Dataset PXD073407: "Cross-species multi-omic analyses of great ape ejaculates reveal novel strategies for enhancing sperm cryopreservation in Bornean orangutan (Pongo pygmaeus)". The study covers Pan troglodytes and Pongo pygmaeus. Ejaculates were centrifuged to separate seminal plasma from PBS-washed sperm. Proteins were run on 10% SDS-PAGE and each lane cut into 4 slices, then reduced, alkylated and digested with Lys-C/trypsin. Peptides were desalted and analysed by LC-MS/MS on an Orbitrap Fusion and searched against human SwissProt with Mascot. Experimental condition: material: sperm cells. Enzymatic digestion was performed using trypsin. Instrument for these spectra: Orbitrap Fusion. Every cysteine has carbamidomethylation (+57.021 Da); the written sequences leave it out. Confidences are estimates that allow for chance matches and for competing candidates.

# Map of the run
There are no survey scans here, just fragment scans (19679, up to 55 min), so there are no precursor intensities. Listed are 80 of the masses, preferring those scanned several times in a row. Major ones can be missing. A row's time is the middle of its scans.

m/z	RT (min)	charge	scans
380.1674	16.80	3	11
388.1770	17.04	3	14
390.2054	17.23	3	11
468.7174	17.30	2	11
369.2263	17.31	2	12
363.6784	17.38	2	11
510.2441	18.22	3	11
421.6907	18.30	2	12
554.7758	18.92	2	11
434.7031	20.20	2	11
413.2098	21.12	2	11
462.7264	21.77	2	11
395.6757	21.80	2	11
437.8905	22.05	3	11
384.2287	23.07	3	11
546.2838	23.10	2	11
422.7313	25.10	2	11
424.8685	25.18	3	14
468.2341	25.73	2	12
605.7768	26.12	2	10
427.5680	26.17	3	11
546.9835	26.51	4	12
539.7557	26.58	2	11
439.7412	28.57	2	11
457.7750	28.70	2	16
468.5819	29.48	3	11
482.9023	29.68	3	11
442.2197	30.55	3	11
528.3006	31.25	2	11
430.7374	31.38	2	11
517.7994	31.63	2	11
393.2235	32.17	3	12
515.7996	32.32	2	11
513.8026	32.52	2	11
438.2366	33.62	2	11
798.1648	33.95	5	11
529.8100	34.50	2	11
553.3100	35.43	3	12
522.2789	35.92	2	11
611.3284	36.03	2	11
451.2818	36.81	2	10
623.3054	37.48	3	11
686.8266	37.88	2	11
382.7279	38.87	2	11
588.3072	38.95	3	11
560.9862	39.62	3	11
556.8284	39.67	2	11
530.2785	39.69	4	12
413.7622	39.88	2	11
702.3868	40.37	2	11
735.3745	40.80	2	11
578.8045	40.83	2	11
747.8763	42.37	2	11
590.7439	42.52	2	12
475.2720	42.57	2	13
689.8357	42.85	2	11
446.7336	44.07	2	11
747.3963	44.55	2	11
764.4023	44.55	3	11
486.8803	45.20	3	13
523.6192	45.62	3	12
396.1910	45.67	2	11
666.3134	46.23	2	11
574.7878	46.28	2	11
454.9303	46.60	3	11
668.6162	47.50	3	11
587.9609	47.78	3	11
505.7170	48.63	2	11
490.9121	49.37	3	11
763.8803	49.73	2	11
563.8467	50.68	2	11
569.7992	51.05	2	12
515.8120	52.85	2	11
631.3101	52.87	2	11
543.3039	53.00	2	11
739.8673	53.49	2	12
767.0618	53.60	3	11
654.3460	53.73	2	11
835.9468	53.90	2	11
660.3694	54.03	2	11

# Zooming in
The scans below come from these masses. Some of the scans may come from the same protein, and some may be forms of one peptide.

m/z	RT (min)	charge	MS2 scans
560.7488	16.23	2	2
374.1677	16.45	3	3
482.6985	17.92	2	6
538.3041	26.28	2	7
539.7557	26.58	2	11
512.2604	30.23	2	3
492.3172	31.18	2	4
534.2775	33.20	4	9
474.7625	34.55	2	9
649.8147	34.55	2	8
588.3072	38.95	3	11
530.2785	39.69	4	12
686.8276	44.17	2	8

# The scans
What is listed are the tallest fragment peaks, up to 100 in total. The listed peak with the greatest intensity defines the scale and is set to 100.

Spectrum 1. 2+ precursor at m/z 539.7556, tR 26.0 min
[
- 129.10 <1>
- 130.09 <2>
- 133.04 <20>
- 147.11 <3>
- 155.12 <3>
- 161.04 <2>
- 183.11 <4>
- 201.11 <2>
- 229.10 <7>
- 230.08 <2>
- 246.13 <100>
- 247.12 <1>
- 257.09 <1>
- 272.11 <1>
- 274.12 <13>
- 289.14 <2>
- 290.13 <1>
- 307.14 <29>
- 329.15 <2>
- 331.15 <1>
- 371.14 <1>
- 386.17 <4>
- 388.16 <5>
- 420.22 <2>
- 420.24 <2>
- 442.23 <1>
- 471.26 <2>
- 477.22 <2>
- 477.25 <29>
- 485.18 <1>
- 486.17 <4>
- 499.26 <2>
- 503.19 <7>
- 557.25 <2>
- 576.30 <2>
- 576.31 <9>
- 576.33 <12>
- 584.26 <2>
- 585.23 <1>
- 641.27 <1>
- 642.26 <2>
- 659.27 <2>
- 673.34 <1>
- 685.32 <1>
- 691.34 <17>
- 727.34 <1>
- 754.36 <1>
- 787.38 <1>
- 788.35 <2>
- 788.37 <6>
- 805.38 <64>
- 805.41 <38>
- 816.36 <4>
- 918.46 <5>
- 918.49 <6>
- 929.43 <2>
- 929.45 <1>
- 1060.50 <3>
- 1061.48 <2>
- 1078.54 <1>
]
Ranked matches:
#1 CLNDVGICK	0.99
Peak labels:
a2	246.13
y7	805.38
y2	307.14
y4	477.25
a1	133.04
y6	691.34
b2	274.12
y5	576.31
b4	503.19
y7-NH3	788.37
y8	918.46
b3	388.16
b4-NH3	486.17
y1	147.11
b6-NH3	642.26
y1-NH3	130.09
int NDV	329.15
int ND	230.08
y3	420.22
b5-H2O	584.26
b7-H2O	754.36
int LNDV	442.23
b5-NH3	585.23
y7-H2O	787.38
y1-H2O	129.10
b3-NH3	371.14
b4-H2O	485.18
y6-H2O	673.34
b6-H2O	641.27

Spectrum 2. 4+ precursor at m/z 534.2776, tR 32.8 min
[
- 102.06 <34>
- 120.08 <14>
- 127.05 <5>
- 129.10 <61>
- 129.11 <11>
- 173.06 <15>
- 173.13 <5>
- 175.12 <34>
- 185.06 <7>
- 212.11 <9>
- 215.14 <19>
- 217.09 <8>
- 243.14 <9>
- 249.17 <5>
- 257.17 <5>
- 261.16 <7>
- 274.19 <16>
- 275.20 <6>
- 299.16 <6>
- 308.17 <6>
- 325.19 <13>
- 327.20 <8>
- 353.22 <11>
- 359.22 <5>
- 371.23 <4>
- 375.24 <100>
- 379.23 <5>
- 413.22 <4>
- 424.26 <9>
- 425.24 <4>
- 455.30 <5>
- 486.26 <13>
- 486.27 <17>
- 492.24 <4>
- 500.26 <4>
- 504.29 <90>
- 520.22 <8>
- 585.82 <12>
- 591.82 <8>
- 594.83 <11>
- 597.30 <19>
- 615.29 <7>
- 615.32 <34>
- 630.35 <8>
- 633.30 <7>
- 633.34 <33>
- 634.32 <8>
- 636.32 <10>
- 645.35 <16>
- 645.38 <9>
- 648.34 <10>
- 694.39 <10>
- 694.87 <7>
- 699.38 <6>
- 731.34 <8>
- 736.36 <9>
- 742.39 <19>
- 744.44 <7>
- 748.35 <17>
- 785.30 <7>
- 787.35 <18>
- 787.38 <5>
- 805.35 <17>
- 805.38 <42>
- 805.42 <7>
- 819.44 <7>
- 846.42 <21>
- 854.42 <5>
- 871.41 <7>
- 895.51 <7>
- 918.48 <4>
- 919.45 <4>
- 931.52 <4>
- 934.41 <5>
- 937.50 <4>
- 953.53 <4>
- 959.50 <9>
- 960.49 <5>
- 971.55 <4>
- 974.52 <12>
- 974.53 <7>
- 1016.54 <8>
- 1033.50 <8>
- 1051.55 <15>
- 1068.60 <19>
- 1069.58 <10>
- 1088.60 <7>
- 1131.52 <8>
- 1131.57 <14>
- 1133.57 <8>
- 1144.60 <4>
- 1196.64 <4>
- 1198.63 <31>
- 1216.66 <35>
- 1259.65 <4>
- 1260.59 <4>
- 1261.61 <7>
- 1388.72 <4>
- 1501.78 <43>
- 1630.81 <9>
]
Ranked matches:
#1 ELKPTKPM(+15.99)QFLGDEETVR	0.98
Peak labels:
y3	375.24
y4	504.29
b13	1501.78
y7	805.38
b10	1216.66
y5-H2O	615.32
a1	102.06
y1	175.12
y5	633.34
b10-H2O	1198.63
b13-H2O 2+	742.39
y10 2+	597.30
a2	215.14
y7-H2O	787.35
y4-H2O	486.27
y6	748.35
y2	274.19
b9-H2O	1051.55
int GD	173.06
imm(F)	120.08
b3-H2O	353.22
b9	1069.58
b14	1630.81
b2	243.14
int KPT	327.20
int FL	261.16
y5-H2O 2+	308.17
y2-NH3	257.17
y8	918.48
y16-H2O 2+	937.50
b3	371.23

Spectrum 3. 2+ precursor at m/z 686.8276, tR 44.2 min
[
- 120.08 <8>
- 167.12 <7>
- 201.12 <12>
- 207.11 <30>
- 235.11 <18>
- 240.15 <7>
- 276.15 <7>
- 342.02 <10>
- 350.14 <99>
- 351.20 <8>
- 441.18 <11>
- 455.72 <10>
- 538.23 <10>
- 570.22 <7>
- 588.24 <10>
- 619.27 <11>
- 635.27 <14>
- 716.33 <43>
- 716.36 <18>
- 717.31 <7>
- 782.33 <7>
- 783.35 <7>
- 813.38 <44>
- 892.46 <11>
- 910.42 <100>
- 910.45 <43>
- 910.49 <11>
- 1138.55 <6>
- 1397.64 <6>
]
Ranked matches:
#1 SFDIPPPPMDEK	0.99
Peak labels:
y8	910.42
b3	350.14
y7	813.38
y6	716.33
a2	207.11
b2	235.11
y5	619.27
y8 2+	455.72
int PPPMD	538.23
imm(F)	120.08
y2	276.15
y10	1138.55

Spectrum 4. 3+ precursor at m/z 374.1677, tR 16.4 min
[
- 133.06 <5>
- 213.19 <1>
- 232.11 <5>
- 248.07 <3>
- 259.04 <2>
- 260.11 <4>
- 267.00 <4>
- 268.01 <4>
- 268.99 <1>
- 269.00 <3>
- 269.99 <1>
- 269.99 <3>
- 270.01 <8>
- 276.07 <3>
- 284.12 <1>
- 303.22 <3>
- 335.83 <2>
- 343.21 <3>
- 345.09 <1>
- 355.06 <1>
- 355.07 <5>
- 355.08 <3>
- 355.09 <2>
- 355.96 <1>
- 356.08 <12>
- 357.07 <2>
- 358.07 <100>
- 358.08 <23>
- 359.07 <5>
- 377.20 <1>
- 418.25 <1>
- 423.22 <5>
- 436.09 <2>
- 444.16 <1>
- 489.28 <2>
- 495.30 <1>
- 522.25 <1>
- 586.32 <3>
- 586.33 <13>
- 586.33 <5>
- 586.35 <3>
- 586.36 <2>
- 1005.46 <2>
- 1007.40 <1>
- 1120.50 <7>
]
Ranked matches:
#1 DCCVPADKR	0.90
Peak labels:
precursor	1120.50
y7 2+	423.22
y5	586.33
y6 2+	343.21
b2	276.07
y2	303.22
a2	248.07
y8 3+	335.83
y4	489.28
y8	1005.46
b3	436.09
y3	418.25

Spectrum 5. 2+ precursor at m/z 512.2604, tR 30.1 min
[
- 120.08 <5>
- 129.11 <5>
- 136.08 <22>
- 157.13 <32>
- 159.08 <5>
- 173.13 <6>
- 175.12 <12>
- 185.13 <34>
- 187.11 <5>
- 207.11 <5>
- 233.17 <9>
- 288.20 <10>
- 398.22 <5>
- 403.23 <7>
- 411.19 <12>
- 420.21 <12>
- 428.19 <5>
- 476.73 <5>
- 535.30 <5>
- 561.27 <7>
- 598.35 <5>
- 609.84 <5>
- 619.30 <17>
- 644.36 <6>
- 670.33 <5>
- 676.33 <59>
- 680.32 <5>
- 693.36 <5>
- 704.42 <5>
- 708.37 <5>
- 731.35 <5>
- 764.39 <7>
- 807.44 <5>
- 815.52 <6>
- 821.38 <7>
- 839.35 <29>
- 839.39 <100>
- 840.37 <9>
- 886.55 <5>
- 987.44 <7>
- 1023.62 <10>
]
Ranked matches:
#1 AIYGTDDLR	0.99
Peak labels:
y7	839.39
y6	676.33
b2	185.13
a2	157.13
imm(Y)	136.08
y5	619.30
y7-H2O 2+	411.19
y2	288.20
y3	403.23
y7-H2O	821.38

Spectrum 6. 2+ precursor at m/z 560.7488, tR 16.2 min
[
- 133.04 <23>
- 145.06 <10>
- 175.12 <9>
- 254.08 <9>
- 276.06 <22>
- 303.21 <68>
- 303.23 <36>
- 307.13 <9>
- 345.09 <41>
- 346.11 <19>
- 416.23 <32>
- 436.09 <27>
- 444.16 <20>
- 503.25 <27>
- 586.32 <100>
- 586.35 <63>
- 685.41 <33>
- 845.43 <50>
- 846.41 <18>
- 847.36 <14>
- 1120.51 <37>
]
The same neutral mass as scan 4, at another charge and at about the same time. Recurring here: scan 4's b2, b3, y2 and y5.
Ranked matches:
#1 DCCVPADKR	0.99
Peak labels:
y5	586.32
y2	303.21
y7	845.43
y6	685.41
b3	436.09
imm(C(cam))	133.04
b2	276.06

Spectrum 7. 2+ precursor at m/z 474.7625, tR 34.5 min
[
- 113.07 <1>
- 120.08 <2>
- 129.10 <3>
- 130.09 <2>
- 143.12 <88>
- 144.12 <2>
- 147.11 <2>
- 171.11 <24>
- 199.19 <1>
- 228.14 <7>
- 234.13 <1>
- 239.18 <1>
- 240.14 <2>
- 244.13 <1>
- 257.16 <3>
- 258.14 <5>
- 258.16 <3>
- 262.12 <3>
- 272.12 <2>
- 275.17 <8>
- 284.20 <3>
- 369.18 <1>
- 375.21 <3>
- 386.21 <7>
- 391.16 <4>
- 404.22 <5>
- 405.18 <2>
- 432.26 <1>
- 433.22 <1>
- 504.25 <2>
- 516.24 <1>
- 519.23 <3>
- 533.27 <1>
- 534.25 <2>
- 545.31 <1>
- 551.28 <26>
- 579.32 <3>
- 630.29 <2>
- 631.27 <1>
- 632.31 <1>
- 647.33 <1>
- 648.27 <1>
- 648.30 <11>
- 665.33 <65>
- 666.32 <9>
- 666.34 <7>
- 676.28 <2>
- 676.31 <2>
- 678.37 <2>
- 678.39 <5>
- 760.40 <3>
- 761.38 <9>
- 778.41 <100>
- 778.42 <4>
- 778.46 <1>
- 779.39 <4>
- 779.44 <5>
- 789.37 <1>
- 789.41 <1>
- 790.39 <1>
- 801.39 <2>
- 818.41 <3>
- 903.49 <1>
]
Ranked matches:
#1 GIINFEQK	0.99
Peak labels:
y6	778.41
a2	143.12
y5	665.33
y4	551.28
b2	171.11
y5-NH3	648.30
y6-NH3	761.38
y2	275.17
y3-H2O	386.21
int IN	228.14
y2-NH3	258.14
y3	404.22
int NFE	391.16
b3	284.20
y1-H2O	129.10
y6-H2O	760.40
y2-H2O	257.16
int INF	375.21
int NF	262.12
y1	147.11
int INFE	504.25
imm(F)	120.08
int FEQ	405.18
y4-NH3	534.25
y1-NH3	130.09
int NF-CO	234.13
y4-H2O	533.27
b5	545.31

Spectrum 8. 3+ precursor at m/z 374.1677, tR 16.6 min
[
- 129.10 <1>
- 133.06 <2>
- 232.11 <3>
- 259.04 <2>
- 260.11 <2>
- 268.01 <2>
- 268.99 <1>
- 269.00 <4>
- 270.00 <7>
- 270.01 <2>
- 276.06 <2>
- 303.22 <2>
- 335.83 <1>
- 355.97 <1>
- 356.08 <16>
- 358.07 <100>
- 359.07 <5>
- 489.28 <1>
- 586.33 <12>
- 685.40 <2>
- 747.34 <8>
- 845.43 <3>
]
The same precursor as scan 4 and at about the same time. Shared peaks include scan 4's b2, y2, y4 and y5.
Ranked matches:
#1 DCCVPADKR	0.90
Peak labels:
y5	586.33
y7	845.43
y6	685.40
b2	276.06
y2	303.22
y4	489.28

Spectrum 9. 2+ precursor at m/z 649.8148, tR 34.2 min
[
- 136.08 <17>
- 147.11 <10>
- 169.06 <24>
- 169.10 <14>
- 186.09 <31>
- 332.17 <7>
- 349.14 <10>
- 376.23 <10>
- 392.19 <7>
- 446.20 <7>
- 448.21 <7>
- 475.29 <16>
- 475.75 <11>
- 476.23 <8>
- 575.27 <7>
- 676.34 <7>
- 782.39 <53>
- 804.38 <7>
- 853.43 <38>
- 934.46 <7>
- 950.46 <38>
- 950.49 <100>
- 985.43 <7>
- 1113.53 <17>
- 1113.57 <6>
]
Ranked matches:
#1 ANYPAFCVQTK	0.99
Peak labels:
y6	782.39
y7	853.43
y8	950.46
b2	186.09
b2-NH3	169.06
y9	1113.53
imm(Y)	136.08
y4	475.29
y8 2+	475.75
y1	147.11
b3	349.14
b4	446.20
int PAFCV	575.27

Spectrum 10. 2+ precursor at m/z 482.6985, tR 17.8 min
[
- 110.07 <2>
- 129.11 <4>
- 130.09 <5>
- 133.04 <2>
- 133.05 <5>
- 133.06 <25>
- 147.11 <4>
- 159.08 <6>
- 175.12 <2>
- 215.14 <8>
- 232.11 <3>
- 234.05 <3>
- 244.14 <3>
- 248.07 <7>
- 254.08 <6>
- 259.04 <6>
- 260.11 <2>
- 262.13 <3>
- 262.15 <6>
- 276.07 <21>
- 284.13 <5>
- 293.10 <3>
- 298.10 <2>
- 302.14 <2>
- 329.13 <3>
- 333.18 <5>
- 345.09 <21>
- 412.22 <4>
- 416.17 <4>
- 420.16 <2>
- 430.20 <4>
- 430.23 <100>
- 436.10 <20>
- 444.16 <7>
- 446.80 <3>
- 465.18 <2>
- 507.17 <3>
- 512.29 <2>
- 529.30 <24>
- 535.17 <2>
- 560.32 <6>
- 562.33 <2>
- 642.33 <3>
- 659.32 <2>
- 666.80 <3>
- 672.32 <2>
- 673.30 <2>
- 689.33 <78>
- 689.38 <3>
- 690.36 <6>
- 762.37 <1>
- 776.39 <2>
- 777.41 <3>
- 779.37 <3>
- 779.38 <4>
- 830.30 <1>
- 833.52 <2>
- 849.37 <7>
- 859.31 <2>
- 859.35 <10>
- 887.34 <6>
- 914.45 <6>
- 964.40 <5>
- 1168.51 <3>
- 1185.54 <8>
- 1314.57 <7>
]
Against scan 4, the neutral mass is about 156.10 Da lighter. Recurring here: scan 4's b2 and b3. Moved by the same mass: scan 4's y2 to 147.11 (y1 here), y4 to 333.18 (y3 here), y5 to 430.23 (y4 here), y8 to 849.37 (y7 here).
Ranked matches:
#1 DCCVPADK	0.99
Peak labels:
y4	430.23
y6	689.33
y5	529.30
b2	276.07
b3	436.10
y7	849.37
a2	248.07
y3	333.18
int PAD	284.13
y4-H2O	412.22
y1	147.11

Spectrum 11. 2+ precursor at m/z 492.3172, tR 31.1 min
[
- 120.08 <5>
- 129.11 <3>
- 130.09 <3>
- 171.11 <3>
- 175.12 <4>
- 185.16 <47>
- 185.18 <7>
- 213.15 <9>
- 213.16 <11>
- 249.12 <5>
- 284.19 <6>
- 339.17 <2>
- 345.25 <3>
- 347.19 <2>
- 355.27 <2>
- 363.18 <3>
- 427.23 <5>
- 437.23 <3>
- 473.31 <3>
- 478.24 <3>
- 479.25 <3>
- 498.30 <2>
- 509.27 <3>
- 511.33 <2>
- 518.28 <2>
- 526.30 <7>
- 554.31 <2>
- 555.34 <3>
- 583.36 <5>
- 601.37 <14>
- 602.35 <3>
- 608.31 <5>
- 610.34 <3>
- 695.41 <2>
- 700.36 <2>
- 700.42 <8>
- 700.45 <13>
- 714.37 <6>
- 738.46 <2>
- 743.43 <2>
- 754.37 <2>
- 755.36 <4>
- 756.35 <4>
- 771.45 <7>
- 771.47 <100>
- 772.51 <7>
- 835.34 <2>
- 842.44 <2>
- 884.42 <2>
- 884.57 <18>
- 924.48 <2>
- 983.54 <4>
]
Ranked matches:
#1 VLAVQQVVK	0.99
Peak labels:
y7	771.47
a2	185.16
y8	884.57
y5	601.37
y6	700.42
b3	284.19
int AVQQ	427.23
y4	473.31
y3	345.25
b7	738.46

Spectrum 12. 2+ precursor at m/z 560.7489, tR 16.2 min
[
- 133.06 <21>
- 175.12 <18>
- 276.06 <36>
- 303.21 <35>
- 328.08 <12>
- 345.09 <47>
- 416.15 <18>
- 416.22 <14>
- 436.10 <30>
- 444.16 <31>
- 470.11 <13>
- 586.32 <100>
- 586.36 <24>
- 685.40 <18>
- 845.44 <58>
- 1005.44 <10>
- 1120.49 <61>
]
Same precursor as scan 6 and at about the same time. Shared peaks include that scan's b2, b3, y2, y5, y6 and y7.
Ranked matches:
#1 DCCVPADKR	0.99
Peak labels:
y5	586.32
precursor	1120.49
y7	845.44
b2	276.06
y2	303.21
b3	436.10
y1	175.12
y6	685.40
y8	1005.44

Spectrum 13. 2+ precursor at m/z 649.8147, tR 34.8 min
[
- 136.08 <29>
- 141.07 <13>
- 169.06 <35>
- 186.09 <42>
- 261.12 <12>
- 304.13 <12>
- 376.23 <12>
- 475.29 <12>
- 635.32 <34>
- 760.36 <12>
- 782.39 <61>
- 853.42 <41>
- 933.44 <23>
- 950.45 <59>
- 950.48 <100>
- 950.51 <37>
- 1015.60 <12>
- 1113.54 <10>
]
The same precursor as scan 9. Recurring here: that scan's b2, y4, y6, y7, y8 and y9.
Ranked matches:
#1 ANYPAFCVQTK	0.99
Peak labels:
y8	950.48
y6	782.39
b2	186.09
y7	853.42
b2-NH3	169.06
y5	635.32
imm(Y)	136.08
y8-NH3	933.44
y4	475.29
y9	1113.54

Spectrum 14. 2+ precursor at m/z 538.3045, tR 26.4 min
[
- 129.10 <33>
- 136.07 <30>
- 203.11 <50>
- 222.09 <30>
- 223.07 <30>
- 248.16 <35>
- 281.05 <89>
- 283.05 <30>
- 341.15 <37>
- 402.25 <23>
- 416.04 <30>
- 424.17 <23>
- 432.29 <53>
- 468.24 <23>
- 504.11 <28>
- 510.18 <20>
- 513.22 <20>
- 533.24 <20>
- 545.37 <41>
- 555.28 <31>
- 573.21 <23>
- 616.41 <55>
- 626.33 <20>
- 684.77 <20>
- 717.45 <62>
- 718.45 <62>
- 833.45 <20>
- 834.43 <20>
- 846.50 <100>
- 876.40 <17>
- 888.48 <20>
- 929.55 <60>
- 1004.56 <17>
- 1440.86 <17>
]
Ranked matches:
#1 AGTETAILATK	0.99
Peak labels:
y8	846.50
y7	717.45
y6	616.41
y5	545.37
b4-H2O	341.15
y2	248.16
b6-H2O	513.22
y10	1004.56

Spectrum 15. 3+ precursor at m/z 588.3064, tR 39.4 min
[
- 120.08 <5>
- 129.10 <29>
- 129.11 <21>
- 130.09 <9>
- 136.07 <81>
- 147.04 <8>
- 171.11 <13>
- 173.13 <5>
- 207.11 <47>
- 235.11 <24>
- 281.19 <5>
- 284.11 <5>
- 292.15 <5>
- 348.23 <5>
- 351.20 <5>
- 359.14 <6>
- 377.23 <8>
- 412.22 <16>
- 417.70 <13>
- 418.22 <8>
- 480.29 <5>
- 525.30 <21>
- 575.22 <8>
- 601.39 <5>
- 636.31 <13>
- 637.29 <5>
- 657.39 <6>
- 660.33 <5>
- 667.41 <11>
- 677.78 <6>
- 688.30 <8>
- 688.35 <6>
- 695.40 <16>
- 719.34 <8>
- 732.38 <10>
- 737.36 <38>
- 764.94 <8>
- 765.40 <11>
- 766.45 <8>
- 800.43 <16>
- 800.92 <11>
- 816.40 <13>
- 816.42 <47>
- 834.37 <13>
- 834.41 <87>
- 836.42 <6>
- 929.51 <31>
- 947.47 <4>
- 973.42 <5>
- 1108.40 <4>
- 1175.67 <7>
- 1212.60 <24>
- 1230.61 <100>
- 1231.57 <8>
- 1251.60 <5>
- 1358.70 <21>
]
Ranked matches:
#1 YAGLKPGELPTCESLK	0.99
Peak labels:
y11	1230.61
y7	834.41
imm(Y)	136.07
b8	816.42
a2	207.11
y6	737.36
b9	929.51
y11-H2O	1212.60
b2	235.11
y12	1358.70
int KPGE	412.22
y15 2+	800.43
y5	636.31
y7 2+	417.70
y7-H2O	816.40
int GL	171.11
int PTCESL	688.30
y6-H2O	719.34
int PTC	359.14
y8	947.47

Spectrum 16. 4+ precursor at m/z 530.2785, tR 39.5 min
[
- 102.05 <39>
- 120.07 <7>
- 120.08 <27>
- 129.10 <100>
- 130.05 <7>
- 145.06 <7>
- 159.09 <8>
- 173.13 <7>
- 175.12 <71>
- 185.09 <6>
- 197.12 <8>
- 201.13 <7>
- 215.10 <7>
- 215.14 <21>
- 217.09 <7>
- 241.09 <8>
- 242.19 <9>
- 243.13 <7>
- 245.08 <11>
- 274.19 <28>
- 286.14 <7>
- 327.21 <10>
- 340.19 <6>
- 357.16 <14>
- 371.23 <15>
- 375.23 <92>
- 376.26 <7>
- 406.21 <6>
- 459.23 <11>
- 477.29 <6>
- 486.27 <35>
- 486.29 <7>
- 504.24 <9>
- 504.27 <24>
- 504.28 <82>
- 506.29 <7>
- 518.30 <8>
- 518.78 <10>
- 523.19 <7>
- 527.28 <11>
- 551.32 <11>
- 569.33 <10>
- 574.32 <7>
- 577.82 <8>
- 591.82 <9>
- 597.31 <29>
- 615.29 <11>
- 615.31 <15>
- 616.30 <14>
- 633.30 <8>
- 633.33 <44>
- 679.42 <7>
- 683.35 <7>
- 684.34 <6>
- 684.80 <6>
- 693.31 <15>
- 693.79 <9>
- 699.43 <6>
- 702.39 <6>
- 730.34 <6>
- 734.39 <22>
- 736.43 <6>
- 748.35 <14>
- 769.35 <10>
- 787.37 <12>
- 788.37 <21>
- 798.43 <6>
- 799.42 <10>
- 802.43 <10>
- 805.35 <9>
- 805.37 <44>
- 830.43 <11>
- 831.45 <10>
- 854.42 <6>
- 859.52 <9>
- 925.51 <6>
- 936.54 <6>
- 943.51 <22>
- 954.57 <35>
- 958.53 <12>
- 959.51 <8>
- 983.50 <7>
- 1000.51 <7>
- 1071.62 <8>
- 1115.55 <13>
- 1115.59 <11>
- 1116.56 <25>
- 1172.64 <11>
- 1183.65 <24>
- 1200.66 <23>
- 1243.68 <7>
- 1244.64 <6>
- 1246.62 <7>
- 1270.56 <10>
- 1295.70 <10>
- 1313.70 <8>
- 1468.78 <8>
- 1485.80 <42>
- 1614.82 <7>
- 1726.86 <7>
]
Against scan 2, the neutral mass is about 16.00 Da lighter. The peaks in common include scan 2's y1, y2, y3, y4, y5, y6, y7 and y10 2+. Moved by the same mass: that scan's b10 to 1200.66, b13 to 1485.80, b14 to 1614.82.
Ranked matches:
#1 ELKPTKPMQFLGDEETVR	0.99
Peak labels:
y3	375.23
y4	504.28
y1	175.12
y5	633.33
y7	805.37
b13	1485.80
a1	102.05
y4-H2O	486.27
y10 2+	597.31
y2	274.19
imm(F)	120.08
b10	1200.66
b13-H2O 2+	734.39
a2	215.14
b3	371.23
y5-H2O	615.31
y5-NH3	616.30
int PMQ	357.16
y6	748.35
y7-H2O	787.37
b5-H2O	551.32
b9 2+	527.28
b5	569.33
b9-NH3 2+	518.78
b14-NH3 2+	799.42
b11-H2O	1295.70
int LK	242.19
b10-H2O 2+	591.82
b11	1313.70
b9-H2O 2+	518.30
b13-NH3	1468.78
int LGD	286.14
b6-H2O	679.42
b14	1614.82
b15-NH3	1726.86
y6-H2O	730.34
b8	925.51

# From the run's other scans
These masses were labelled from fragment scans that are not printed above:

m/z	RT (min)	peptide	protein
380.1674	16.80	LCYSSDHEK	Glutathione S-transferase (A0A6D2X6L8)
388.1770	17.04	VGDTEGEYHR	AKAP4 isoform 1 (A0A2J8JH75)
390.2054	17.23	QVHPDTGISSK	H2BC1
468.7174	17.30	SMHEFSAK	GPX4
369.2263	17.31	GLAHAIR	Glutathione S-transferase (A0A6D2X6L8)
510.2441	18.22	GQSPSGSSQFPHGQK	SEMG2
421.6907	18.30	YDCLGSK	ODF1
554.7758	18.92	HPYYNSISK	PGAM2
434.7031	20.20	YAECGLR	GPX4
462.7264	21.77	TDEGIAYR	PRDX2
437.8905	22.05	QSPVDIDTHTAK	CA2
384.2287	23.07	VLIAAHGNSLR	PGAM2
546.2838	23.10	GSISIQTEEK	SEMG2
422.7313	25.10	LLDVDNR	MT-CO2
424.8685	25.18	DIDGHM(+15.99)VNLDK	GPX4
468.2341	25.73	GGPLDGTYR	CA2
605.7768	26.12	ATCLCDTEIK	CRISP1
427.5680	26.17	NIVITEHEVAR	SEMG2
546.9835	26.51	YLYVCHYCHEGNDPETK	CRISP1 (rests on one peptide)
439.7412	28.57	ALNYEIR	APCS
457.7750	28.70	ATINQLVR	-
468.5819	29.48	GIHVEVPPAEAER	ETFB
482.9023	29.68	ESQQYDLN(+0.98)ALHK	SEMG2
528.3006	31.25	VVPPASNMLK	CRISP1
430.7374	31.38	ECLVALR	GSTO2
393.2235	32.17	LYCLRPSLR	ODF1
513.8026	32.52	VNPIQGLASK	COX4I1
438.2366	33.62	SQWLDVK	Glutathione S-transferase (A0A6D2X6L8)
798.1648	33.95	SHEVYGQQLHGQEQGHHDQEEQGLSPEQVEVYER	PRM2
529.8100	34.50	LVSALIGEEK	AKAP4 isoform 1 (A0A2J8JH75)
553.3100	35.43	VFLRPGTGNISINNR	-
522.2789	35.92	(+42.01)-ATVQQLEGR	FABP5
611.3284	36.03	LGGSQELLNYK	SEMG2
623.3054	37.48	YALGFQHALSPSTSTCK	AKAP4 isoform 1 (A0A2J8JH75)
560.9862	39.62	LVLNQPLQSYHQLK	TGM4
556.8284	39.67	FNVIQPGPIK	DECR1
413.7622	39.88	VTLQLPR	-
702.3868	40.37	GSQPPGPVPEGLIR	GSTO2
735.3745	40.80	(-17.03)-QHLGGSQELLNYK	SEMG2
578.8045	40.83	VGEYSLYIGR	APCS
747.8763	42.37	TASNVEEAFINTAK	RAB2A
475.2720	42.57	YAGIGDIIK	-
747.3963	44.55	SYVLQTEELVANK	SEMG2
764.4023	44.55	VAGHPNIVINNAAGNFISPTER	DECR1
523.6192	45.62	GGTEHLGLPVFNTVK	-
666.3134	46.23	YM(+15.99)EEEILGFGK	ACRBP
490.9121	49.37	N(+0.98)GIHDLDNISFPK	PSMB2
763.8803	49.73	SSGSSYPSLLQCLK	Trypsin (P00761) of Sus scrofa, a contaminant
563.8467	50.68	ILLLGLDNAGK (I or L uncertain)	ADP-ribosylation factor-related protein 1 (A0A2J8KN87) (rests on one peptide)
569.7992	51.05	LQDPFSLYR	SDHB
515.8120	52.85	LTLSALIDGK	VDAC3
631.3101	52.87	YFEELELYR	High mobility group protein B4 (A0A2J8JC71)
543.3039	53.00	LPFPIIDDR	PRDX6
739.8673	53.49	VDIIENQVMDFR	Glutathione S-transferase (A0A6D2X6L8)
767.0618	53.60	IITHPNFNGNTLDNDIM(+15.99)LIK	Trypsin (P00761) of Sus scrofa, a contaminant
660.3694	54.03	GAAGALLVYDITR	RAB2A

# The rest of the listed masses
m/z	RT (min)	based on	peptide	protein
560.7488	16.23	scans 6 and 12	DCCVPADKR	DEFB126
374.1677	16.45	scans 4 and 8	DCCVPADKR	DEFB126
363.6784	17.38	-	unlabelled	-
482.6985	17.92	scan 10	DCCVPADK	DEFB126
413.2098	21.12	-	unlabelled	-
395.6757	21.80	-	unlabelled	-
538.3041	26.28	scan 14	AGTETAILATK	TEX101
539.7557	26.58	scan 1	CLNDVGICK	DEFB126
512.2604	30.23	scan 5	AIYGTDDLR	NME5
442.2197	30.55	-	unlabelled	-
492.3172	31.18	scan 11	VLAVQQVVK	IZUMO3
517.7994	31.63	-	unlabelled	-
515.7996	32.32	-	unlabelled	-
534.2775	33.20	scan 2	ELKPTKPM(+15.99)QFLGDEETVR	PGAM2
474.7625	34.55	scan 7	GIINFEQK	SOD1
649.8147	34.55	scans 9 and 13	ANYPAFCVQTK	DEFB126
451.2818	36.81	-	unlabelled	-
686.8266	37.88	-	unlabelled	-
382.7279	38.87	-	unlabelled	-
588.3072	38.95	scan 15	YAGLKPGELPTCESLK	PGAM2
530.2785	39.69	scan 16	ELKPTKPMQFLGDEETVR	PGAM2
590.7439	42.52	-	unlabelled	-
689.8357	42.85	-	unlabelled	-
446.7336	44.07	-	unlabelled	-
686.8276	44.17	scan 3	SFDIPPPPMDEK	PGAM2
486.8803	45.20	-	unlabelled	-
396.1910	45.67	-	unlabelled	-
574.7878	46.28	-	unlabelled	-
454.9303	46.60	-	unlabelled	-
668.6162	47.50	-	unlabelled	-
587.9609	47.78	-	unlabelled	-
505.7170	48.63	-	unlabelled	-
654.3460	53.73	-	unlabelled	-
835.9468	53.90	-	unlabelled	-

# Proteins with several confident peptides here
- Scans 1, 4, 6, 8, 9, 10, 12 and 13: 4 peptides of Beta-defensin 126 (DEFB126, A4H244, Pongo pygmaeus). These scans cover residues 27-35 and 57-76 of its 118 residues.
- Scans 2, 3, 15 and 16: 3 peptides of Phosphoglycerate mutase (PGAM2, A0A2I3RNH5, Pan troglodytes). These scans cover residues 118-129, 142-157 and 223-240 of its 253 residues.